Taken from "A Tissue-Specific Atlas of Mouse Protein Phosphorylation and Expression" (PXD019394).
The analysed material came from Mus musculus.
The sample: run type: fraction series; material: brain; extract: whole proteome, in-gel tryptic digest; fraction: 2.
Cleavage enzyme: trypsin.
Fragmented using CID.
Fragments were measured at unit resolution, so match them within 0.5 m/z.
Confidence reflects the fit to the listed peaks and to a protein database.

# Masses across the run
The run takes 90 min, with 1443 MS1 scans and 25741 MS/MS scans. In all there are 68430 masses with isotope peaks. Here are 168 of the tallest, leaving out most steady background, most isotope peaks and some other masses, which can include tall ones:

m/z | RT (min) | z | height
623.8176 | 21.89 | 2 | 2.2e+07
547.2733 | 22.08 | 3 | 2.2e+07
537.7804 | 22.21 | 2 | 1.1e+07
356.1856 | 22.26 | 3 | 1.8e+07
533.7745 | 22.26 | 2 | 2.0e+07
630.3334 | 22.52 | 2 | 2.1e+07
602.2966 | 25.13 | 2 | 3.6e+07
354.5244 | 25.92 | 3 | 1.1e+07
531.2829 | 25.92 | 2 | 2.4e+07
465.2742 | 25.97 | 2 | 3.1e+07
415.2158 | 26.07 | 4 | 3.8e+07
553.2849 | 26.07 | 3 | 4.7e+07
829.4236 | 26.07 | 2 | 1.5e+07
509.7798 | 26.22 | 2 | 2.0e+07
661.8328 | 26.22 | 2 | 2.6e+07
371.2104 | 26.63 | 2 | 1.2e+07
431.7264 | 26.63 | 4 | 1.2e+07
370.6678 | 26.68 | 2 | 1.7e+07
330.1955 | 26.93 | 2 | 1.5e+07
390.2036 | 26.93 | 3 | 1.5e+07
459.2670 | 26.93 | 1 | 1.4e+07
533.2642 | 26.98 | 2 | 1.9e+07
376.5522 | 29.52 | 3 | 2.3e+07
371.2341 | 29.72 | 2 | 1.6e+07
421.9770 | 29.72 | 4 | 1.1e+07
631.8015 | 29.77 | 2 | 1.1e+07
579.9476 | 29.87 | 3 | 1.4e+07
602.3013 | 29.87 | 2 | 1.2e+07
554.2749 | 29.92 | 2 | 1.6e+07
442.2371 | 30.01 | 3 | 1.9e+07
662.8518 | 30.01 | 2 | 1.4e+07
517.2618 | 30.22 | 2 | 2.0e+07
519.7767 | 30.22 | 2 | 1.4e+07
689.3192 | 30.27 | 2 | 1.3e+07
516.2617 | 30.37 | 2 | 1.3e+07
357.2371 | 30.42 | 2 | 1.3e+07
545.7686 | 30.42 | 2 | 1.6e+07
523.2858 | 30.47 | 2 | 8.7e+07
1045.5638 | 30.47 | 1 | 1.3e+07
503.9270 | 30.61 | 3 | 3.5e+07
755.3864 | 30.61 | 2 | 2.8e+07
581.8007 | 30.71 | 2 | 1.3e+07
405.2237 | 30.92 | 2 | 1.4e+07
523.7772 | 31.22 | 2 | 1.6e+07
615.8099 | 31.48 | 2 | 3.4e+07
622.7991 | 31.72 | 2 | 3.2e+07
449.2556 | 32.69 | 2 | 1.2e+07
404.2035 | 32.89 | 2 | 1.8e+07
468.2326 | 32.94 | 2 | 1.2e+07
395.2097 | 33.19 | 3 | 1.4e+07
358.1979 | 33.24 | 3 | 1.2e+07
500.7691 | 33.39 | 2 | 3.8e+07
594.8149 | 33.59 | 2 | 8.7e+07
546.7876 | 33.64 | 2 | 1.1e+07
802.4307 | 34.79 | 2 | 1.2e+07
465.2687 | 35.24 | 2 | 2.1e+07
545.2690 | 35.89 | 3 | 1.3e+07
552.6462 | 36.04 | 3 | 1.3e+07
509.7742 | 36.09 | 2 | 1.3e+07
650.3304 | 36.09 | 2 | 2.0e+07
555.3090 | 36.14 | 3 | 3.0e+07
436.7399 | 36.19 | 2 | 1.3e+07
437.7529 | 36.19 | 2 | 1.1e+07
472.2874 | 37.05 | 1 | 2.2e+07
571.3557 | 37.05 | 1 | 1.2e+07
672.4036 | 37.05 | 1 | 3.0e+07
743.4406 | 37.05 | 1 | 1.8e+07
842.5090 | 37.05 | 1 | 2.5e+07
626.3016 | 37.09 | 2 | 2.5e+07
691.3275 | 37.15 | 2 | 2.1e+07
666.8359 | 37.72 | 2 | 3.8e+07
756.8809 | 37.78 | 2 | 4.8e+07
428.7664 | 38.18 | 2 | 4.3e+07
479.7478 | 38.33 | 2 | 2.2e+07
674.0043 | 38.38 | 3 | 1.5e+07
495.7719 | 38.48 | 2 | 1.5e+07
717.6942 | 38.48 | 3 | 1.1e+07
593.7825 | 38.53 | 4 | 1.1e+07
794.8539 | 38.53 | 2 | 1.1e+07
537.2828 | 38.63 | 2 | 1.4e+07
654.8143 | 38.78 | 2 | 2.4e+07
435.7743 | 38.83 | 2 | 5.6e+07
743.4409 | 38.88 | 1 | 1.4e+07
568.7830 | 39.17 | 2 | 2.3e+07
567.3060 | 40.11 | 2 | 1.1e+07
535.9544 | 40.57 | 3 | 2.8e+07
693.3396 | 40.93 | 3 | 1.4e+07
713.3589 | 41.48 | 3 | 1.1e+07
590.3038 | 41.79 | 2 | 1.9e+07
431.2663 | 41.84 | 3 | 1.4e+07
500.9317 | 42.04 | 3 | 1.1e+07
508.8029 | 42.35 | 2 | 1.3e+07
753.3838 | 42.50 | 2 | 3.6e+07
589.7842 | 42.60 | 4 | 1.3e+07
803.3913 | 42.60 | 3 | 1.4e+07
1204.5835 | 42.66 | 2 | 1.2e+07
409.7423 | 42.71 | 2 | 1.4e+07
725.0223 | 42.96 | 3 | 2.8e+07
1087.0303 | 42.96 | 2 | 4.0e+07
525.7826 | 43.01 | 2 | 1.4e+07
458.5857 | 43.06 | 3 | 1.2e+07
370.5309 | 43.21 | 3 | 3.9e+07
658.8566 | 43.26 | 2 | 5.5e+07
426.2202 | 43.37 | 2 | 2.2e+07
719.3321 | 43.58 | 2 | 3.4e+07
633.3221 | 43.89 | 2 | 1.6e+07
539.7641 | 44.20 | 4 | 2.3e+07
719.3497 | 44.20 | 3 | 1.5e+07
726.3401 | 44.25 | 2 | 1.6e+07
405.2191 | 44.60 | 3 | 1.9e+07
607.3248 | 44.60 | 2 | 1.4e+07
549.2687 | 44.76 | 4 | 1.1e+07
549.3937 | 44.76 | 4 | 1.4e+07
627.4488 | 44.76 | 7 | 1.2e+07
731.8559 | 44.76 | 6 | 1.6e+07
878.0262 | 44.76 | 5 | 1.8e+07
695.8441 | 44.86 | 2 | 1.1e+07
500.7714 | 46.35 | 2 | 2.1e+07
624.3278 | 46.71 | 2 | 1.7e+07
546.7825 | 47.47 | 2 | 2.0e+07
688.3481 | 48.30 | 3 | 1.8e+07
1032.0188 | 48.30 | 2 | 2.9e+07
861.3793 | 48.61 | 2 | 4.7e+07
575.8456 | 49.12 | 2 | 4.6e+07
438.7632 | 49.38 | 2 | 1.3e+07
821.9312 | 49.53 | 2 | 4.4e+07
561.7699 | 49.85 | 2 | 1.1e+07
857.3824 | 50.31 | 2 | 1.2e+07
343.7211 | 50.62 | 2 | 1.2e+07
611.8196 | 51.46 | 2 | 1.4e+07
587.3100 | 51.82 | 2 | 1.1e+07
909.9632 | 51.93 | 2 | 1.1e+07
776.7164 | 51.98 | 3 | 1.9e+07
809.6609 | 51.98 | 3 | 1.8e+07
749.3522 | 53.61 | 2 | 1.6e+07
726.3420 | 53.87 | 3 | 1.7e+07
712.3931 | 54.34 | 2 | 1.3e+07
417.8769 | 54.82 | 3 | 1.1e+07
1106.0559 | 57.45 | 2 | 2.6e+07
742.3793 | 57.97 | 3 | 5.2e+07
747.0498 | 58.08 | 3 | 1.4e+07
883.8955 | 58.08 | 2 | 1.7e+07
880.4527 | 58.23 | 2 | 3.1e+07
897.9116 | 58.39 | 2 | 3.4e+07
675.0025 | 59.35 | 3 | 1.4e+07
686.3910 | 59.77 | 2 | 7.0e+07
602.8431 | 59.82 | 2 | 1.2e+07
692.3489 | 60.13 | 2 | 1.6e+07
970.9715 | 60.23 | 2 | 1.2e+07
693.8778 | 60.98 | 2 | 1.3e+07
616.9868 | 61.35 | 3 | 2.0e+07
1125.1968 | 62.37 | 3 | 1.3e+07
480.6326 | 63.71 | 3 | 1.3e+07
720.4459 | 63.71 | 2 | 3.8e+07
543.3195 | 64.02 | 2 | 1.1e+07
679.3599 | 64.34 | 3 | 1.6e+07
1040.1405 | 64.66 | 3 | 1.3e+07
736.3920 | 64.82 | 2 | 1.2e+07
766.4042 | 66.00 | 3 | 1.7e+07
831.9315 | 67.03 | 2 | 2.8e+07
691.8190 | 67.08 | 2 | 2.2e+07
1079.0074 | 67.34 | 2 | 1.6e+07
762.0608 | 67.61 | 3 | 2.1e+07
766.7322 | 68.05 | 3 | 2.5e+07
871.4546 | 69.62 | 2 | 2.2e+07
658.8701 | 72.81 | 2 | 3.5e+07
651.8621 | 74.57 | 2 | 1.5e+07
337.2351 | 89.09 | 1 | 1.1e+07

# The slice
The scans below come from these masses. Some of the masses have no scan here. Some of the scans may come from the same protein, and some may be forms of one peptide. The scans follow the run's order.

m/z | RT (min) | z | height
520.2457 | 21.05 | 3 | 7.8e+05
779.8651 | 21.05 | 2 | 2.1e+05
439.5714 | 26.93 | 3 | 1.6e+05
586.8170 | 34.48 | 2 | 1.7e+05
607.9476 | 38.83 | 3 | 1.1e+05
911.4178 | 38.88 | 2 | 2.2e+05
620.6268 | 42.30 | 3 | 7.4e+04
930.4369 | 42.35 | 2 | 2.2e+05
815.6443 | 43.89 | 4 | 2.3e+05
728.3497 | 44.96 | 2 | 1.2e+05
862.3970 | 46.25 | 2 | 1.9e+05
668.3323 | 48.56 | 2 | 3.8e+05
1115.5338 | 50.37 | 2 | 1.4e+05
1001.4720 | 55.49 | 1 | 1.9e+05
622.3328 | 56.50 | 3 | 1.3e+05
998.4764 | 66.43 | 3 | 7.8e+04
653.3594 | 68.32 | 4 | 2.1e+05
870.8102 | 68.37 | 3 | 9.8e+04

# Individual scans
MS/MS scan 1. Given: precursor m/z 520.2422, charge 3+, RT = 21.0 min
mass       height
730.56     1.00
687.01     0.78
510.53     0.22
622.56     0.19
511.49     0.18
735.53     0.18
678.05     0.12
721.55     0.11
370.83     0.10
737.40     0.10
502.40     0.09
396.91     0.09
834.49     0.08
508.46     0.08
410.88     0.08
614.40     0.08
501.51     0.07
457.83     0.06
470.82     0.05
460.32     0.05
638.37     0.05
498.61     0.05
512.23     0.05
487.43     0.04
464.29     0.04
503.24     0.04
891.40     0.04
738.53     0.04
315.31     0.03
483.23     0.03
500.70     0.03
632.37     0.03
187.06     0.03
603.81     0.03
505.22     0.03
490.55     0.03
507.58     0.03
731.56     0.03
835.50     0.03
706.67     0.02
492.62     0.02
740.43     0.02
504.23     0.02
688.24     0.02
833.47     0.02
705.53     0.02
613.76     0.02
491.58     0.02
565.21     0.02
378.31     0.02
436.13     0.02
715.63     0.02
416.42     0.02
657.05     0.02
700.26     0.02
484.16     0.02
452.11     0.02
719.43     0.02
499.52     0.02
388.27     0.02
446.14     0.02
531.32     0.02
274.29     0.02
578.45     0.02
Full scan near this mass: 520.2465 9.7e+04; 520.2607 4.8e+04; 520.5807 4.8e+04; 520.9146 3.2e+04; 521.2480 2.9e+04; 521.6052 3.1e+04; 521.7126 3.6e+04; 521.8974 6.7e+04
Fragment ions:
y3	315.31
y6	614.40
y11(2+)	622.56
y12(2+)	687.01
y13(2+)	730.56
b2	187.06
y12-H2O(2+)	678.05
y13-H2O(2+)	721.55
Proposed peptides:
1) VSENEEEKPSDAPK (prob. 90%)

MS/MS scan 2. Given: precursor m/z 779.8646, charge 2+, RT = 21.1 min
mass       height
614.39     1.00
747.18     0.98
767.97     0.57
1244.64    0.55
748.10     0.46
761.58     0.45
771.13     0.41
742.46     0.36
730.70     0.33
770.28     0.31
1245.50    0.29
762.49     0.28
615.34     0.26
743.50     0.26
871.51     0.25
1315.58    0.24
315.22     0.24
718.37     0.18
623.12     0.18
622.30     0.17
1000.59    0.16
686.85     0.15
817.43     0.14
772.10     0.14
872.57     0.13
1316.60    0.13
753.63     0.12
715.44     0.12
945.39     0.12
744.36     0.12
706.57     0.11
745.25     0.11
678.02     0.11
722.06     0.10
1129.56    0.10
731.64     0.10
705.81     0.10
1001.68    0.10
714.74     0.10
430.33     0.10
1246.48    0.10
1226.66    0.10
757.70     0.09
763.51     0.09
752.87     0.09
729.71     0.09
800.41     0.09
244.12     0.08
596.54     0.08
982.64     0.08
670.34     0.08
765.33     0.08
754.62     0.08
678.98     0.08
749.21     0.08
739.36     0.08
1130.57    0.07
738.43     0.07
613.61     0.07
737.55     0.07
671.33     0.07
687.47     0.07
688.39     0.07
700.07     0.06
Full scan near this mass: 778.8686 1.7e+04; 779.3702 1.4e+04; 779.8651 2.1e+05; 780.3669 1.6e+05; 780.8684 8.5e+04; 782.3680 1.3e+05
The same neutral mass as scan 1, in a different charge state and at about the same time. The peaks in common include scan 1's y3, y6, y11(2+), y12(2+) and y13(2+).
Fragment ions:
y2	244.12
y3	315.22
y6	614.39
y7	742.46
y8	871.51
y9	1000.59
y11(2+)	622.30
y12(2+)	686.85
y13(2+)	730.70
b7	817.43
b8	945.39
b11	1244.64
b12	1315.58
y9-H2O	982.64
y12-H2O(2+)	678.02
b6-H2O	670.34
b7-NH3	800.41
y4 or b4	430.33
y10 or b10	1129.56
b11-H2O or y11-NH3	1226.66
precursor-H2O(2+)	771.13
y6 13C	615.34
y8 13C	872.57
y9 13C	1001.68
b11 13C	1245.50
b12 13C	1316.60
Proposed peptides:
1) VSENEEEKPSDAPK (prob. 99%)

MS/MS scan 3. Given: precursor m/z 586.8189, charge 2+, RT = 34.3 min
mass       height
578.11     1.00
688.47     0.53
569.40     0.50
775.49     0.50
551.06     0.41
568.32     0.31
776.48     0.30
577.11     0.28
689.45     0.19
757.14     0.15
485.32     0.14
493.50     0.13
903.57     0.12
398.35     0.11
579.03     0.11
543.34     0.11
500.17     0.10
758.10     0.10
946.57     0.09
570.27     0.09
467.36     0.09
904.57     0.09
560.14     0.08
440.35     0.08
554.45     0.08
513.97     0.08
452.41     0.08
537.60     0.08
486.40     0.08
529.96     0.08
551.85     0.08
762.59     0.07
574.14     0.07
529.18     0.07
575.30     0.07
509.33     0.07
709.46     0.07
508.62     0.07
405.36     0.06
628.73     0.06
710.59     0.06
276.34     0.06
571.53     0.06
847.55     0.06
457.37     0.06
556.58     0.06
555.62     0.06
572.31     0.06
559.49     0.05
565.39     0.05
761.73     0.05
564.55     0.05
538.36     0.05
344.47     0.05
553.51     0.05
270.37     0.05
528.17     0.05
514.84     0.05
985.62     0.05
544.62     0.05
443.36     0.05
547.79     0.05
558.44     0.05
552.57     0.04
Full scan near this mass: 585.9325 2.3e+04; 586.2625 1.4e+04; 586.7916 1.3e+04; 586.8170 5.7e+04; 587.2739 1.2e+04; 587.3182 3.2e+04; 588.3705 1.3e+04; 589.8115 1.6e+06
Fragment ions:
y2	276.34
y3	405.36
y6	688.47
y7	775.49
y8	903.57
y8(2+)	452.41
b3	270.37
b4	398.35
b5	485.32
b5-H2O	467.36
b6-NH3	565.39
a5	457.37
a6	554.45
precursor-H2O(2+)	578.11
y6 13C	689.45
y7 13C	776.48
y8 13C	904.57
Proposed peptides:
1) VGLQSPSVETR (prob. 99%)

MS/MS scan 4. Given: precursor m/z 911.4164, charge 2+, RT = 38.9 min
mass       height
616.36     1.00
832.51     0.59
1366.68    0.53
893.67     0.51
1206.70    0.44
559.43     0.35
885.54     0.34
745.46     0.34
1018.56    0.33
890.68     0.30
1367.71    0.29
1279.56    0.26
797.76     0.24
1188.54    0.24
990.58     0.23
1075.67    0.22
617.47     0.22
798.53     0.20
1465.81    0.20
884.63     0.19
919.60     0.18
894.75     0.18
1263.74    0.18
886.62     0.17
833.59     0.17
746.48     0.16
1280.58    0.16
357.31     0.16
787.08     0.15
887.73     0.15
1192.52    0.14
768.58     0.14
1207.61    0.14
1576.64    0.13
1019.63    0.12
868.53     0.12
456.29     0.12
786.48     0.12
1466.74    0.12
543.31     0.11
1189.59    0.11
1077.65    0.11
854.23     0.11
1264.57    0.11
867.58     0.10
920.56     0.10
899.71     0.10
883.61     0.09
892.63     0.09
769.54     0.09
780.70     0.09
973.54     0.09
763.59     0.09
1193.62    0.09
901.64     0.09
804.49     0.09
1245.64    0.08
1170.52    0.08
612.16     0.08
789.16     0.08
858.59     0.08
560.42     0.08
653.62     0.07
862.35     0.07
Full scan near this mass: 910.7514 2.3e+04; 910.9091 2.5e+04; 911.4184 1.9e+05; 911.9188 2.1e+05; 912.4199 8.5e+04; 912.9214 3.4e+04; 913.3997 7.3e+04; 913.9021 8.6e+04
Fragment ions:
y6	653.62
y7	768.58
y9	1018.56
y10	1075.67
y11	1188.54
y12	1245.64
y16(2+)	797.76
y17(2+)	854.23
b9	804.49
b6-H2O	559.43
b7-H2O	616.36
b9-H2O	786.48
b6-H2O 13C	560.42
b7-H2O 13C	617.47
y9 13C	1019.63
y11 13C	1189.59
Proposed peptides:
1) DLSSSSGLGLHDSSSNMK (prob. 90%)

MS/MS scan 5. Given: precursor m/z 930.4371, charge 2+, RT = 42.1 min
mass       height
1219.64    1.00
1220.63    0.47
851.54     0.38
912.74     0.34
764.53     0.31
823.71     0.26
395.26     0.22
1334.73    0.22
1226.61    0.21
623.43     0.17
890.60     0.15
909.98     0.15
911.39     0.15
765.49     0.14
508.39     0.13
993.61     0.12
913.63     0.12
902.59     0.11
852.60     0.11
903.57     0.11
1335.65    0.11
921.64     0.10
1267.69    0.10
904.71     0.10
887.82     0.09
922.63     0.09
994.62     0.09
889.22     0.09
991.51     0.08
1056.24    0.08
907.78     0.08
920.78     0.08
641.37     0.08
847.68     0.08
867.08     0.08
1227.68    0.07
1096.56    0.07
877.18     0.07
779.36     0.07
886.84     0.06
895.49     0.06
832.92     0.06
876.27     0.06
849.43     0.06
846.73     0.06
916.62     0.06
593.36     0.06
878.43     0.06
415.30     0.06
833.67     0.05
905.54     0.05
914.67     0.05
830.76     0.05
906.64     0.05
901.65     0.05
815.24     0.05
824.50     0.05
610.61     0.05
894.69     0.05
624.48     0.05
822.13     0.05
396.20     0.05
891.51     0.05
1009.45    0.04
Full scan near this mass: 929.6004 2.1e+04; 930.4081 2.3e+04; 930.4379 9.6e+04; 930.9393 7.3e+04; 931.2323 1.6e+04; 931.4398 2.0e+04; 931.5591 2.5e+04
Fragment ions:
y7	764.53
y8	851.54
y10	993.61
y12	1219.64
y13	1334.73
b6	641.37
b10	1009.45
b11	1096.56
y4-H2O	415.30
b4-H2O	395.26
b5-H2O	508.39
b6-H2O	623.43
b8-H2O	849.43
b10-H2O	991.51
precursor-H2O(2+)	921.64
b6-H2O 13C	624.48
y7 13C	765.49
y8 13C	852.60
y10 13C	994.62
y12 13C	1220.63
y13 13C	1335.65
Proposed peptides:
1) EPADLDPEAASPAYSQAK (prob. 90%)

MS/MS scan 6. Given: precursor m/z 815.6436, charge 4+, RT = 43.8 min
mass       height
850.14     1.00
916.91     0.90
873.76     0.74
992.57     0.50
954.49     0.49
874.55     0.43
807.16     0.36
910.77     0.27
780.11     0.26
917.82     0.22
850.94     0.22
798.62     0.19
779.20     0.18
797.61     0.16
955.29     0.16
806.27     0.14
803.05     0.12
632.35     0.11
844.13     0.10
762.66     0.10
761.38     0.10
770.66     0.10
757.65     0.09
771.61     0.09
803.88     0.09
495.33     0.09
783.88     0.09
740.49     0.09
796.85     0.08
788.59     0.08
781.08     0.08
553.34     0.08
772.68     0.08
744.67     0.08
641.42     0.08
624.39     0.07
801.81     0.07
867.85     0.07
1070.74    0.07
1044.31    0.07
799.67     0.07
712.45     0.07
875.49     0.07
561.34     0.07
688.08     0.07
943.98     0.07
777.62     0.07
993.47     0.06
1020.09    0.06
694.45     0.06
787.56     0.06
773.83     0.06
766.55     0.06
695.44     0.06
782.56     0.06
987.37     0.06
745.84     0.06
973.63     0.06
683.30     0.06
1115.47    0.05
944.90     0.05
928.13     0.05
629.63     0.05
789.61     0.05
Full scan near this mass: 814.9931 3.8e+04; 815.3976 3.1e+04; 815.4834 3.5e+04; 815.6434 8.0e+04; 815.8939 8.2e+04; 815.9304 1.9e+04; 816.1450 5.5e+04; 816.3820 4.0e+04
Fragment ions: nothing assigned
Proposed peptides: no reliable match

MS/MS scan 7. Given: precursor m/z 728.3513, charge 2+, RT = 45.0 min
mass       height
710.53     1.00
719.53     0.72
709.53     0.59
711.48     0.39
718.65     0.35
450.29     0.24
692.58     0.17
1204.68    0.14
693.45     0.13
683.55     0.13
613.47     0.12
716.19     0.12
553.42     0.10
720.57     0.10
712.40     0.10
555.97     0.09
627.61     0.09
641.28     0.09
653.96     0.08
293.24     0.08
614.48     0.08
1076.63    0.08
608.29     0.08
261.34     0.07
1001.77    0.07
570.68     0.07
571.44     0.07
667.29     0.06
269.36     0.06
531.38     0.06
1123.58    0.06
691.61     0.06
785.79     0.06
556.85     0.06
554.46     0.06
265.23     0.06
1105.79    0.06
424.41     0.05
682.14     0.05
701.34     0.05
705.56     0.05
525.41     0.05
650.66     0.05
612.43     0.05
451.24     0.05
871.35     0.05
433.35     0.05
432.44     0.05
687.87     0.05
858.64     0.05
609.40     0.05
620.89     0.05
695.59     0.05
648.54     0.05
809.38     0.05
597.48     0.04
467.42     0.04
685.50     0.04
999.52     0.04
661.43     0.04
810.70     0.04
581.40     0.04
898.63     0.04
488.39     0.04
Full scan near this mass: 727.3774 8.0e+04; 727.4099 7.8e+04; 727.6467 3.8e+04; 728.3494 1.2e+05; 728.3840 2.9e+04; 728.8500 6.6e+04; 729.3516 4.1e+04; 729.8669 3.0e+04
Fragment ions:
y4	488.39
y9	1076.63
y10	1204.68
b4	450.29
b6	692.58
y7-H2O	858.64
b4-H2O	432.44
b4-NH3	433.35
precursor-H2O(2+)	718.65
b4 13C	451.24
Proposed peptides:
1) HLQAELC(cam)DALER selected as M+1 (prob. 30%)

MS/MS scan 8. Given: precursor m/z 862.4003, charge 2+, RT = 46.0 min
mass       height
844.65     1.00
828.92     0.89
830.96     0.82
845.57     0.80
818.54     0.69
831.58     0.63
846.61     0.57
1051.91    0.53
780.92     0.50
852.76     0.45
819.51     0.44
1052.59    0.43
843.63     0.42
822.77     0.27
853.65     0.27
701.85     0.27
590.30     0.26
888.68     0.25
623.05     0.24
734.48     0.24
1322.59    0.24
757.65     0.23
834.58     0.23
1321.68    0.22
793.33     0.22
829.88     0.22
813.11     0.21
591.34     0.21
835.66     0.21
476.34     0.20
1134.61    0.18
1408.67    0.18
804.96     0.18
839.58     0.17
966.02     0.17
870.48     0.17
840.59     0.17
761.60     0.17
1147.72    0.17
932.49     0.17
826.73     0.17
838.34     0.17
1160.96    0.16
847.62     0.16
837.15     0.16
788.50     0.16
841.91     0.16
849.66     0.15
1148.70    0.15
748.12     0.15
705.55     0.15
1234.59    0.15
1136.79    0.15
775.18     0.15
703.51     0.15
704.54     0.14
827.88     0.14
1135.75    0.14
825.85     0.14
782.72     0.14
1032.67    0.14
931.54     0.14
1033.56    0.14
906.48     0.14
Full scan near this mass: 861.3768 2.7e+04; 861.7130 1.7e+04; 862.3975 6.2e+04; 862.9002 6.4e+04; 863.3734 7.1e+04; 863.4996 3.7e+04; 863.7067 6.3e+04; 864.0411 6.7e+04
Fragment ions:
y4	476.34
y5	590.30
y6	703.51
y7	818.54
y8	931.54
y9	1032.67
y10	1147.72
y11	1234.59
y12	1321.68
y13	1408.67
y14(2+)	761.60
y15(2+)	804.96
b8	793.33
b9	906.48
b11	1134.61
y7 13C	819.51
b11 13C	1135.75
y10 13C	1148.70
Proposed peptides:
1) DSLSSSDTLDLNAEEK (prob. 99%)

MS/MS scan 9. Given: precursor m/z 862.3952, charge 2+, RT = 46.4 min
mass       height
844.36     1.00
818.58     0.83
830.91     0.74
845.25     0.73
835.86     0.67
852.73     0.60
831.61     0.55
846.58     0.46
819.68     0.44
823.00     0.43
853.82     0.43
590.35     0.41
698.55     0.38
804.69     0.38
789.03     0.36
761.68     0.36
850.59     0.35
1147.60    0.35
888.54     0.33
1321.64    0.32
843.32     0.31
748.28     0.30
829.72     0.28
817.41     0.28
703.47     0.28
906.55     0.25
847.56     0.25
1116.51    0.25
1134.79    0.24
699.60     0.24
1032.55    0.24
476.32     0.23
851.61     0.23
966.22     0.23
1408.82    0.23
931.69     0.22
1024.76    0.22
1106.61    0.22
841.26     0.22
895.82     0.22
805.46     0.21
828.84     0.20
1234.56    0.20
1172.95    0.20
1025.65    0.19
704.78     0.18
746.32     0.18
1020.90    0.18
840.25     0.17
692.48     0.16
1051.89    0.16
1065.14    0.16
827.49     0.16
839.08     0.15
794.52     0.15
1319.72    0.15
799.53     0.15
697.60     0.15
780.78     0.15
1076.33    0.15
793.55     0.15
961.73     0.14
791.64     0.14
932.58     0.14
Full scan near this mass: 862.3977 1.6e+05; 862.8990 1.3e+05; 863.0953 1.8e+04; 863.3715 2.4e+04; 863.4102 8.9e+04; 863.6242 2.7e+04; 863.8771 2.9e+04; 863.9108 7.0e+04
Same precursor as scan 8 and at about the same time. Recurring here: scan 8's y6, y7, y9, y10, y11, y12, y13 and y14(2+).
Fragment ions:
y4	476.32
y5	590.35
y6	703.47
y7	818.58
y9	1032.55
y10	1147.60
y11	1234.56
y12	1321.64
y13	1408.82
y14(2+)	761.68
b7	692.48
b9	906.55
b13	1319.72
b11-H2O	1116.51
a11	1106.61
y7 13C	819.68
Proposed peptides:
1) DSLSSSDTLDLNAEEK (prob. 99%)

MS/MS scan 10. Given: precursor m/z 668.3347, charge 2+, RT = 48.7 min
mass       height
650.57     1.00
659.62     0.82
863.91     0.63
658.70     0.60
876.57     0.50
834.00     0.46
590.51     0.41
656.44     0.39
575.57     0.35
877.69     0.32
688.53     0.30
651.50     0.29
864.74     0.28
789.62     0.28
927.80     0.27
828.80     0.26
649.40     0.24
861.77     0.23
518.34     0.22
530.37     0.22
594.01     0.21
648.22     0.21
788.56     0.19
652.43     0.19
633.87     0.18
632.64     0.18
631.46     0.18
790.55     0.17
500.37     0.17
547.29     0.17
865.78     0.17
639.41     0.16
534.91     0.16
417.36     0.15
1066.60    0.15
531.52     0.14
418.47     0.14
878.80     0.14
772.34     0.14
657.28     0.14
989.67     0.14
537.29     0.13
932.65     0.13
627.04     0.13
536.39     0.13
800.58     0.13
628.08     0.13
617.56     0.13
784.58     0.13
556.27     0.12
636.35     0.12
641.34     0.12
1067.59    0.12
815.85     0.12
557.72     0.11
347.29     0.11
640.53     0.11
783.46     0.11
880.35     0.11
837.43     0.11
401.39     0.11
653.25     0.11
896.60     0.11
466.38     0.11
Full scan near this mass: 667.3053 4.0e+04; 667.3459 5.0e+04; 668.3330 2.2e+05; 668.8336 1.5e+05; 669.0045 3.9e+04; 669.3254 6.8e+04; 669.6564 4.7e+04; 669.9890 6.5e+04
Fragment ions:
y3	401.39
y4	530.37
y5	631.46
y6	688.53
y7	789.62
y8	876.57
y9	989.67
y10(2+)	575.57
b3	347.29
b5	547.29
b6	648.22
precursor-H2O(2+)	659.62
y7 13C	790.55
y8 13C	877.69
Proposed peptides:
1) ADC(cam)LSTGTELLR (prob. 99%)

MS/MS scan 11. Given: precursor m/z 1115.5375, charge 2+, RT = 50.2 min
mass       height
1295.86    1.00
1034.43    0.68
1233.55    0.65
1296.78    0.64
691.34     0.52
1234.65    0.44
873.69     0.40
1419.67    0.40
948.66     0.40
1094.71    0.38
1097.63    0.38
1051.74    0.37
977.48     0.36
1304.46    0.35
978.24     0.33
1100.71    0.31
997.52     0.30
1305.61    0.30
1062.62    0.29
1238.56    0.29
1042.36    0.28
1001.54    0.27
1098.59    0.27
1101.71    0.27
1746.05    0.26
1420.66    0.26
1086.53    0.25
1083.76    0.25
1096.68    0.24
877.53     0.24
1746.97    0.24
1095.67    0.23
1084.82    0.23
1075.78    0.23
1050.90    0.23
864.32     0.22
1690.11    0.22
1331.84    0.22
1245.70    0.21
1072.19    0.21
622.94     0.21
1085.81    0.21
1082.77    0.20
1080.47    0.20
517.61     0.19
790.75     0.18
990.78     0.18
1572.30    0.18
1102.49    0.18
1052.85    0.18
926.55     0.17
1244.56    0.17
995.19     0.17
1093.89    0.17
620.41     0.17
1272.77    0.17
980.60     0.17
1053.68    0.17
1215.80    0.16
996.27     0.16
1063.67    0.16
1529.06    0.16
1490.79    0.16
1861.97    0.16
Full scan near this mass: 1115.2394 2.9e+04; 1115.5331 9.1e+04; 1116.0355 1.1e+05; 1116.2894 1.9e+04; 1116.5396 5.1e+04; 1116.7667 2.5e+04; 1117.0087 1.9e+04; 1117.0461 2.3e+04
Fragment ions:
y6	620.41
y7	691.34
y9	877.53
y10	948.66
y13	1233.55
y14	1304.46
y15	1419.67
y16	1490.79
y19	1746.05
y19(2+)	873.69
y21(2+)	995.19
y22(2+)	1051.74
b10	926.55
b11	997.52
b11-NH3	980.60
y13 13C	1234.65
y14 13C	1305.61
y15 13C	1420.66
y19 13C	1746.97
Proposed peptides:
1) GALQDGPTADAN(deam)GLASVAASSAER (prob. 80%)

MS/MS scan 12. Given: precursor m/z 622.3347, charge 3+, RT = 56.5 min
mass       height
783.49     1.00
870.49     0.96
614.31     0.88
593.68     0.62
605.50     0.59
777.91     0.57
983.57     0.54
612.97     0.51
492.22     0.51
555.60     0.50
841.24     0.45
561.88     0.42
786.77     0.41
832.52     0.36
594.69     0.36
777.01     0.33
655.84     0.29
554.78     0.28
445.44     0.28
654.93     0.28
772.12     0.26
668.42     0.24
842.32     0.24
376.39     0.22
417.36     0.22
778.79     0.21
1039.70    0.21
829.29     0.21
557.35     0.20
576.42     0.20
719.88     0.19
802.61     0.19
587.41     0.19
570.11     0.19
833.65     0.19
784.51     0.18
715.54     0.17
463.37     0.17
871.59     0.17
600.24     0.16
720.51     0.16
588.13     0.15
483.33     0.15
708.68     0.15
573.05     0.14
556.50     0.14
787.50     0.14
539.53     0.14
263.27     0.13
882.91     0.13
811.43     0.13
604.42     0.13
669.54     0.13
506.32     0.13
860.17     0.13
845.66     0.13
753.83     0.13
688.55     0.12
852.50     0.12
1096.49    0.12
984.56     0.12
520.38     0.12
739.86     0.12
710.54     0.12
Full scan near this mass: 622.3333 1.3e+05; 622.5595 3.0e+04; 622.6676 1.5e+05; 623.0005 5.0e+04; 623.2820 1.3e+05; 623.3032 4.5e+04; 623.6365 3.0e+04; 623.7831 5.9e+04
Fragment ions:
y10(2+)	570.11
y12(2+)	654.93
y13(2+)	719.88
y14(2+)	777.01
y15(2+)	841.24
y16(3+)	593.68
b6	614.31
b15(2+)	811.43
b16(2+)	860.17
b15-H2O(2+)	802.61
b5 or b10(2+)	557.35
Proposed peptides:
1) SPQDEGLC(cam)LLKPPSVPK (prob. 99%)

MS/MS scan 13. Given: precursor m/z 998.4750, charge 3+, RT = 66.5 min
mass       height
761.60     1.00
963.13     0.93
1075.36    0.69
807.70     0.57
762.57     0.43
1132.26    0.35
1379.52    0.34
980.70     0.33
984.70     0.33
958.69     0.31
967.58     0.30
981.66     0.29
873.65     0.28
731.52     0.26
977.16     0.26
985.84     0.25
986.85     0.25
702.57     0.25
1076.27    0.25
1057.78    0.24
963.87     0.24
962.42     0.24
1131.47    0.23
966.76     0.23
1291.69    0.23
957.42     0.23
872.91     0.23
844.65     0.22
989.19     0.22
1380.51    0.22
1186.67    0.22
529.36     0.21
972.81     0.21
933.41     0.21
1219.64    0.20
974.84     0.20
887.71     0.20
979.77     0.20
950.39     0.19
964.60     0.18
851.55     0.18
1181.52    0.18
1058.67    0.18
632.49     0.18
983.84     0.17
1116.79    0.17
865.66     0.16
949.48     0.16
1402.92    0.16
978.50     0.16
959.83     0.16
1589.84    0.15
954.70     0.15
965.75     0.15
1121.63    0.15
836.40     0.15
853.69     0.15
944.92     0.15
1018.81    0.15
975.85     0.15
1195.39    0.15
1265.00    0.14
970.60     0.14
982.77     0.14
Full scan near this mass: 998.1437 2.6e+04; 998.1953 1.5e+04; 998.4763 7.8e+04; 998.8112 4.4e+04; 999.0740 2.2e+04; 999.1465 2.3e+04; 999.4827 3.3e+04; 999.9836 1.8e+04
Fragment ions:
y7	761.60
y10	1057.78
y13(2+)	702.57
y15(2+)	807.70
y16(2+)	887.71
y19(2+)	1075.36
y21(2+)	1181.52
b5	632.49
b6	731.52
b7	844.65
b8	958.69
b10	1219.64
b13	1589.84
b19(2+)	1116.79
y7 13C	762.57
b8 13C	959.83
y10 13C	1058.67
Proposed peptides:
1) IEQNFVLNC(cam)TC(cam)PIADC(cam)PAQPTGAFIR selected as M+1 (prob. 60%)
2) IEQNFVLNC(cam)TC(cam)PIADC(cam)PAQ(deam)PTGAFIR (prob. 20%)
The 1 Da shift has two readings: isotope or deamidation.

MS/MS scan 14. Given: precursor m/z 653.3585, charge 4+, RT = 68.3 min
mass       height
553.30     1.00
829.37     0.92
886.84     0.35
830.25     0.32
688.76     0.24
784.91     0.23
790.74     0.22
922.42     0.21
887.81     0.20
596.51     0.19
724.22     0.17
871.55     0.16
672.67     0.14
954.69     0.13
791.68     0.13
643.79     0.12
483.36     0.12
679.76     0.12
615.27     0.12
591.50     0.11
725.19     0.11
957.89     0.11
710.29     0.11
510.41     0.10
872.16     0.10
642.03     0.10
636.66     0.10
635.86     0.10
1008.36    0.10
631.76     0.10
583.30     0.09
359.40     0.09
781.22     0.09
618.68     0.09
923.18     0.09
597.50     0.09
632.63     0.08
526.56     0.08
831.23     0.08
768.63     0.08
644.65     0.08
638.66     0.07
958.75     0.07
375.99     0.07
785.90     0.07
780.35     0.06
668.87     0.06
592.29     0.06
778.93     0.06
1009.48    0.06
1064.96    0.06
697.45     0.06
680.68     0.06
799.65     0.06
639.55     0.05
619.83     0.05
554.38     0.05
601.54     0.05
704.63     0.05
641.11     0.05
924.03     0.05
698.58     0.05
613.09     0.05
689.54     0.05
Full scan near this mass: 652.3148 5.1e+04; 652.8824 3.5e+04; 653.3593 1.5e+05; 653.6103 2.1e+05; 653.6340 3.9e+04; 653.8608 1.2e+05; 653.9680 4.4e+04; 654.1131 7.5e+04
Fragment ions:
y11(2+)	688.76
y12(2+)	724.22
y14(2+)	829.37
y14(3+)	553.30
y15(2+)	886.84
y16(2+)	922.42
y16(3+)	615.27
y17(2+)	957.89
y18(2+)	1008.36
y18(3+)	672.67
y19(2+)	1064.96
y19(3+)	710.29
y21(3+)	790.74
b4	483.36
b5	596.51
b6	697.45
b7	768.63
b9	954.69
b11(2+)	583.30
b12(2+)	618.68
b5 13C	597.50
Proposed peptides:
1) LQQIITAADPLAIQADVHWTHIR (prob. 99%)

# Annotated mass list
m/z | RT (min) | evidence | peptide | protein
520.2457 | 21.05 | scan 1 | VSENEEEKPSDAPK | Mical3
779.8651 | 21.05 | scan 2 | VSENEEEKPSDAPK | Mical3
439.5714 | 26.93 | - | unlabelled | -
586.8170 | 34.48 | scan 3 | VGLQSPSVETR | Cul9
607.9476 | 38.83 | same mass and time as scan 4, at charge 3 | DLSSSSGLGLHDSSSNMK | Mical3
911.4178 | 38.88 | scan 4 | DLSSSSGLGLHDSSSNMK | Mical3
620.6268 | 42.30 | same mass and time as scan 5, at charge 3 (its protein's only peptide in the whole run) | EPADLDPEAASPAYSQAK | Myo18a (rests on one peptide)
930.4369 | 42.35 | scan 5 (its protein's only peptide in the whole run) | EPADLDPEAASPAYSQAK | Myo18a (rests on one peptide)
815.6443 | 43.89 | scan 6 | unlabelled | -
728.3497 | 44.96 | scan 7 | HLQAELC(cam)DALER selected as M+1 (only a guess) | Cul9, if the peptide is right
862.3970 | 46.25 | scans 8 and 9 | DSLSSSDTLDLNAEEK | Mical3
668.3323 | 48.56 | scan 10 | ADC(cam)LSTGTELLR | Cul9
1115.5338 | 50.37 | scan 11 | GALQDGPTADAN(deam)GLASVAASSAER (uncertain) | Mical3, if the peptide is right
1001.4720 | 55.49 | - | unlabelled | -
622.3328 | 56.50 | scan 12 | SPQDEGLC(cam)LLKPPSVPK | Mical3
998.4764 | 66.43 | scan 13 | IEQNFVLNC(cam)TC(cam)PIADC(cam)PAQPTGAFIR selected as M+1 (uncertain) | Cul9, if the peptide is right
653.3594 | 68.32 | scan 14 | LQQIITAADPLAIQADVHWTHIR | Mical3
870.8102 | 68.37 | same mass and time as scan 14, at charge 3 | LQQIITAADPLAIQADVHWTHIR | Mical3

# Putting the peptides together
- Scans 1, 2, 4, 8, 9, 12 and 14: 5 peptides of [F-actin]-monooxygenase MICAL3 (Mical3, Q8CJ19). These scans cover residues 625-640, 1021-1043, 1130-1143, 1369-1385 and 1419-1436 of its 1993 residues. Scan 11 may belong here too.
- Scans 3 and 10: 2 peptides of Cullin-9 (Cul9, Q80TT8). These scans cover residues 2406-2417 and 2436-2446 of its 2530 residues. Scans 7 and 13 may belong here too.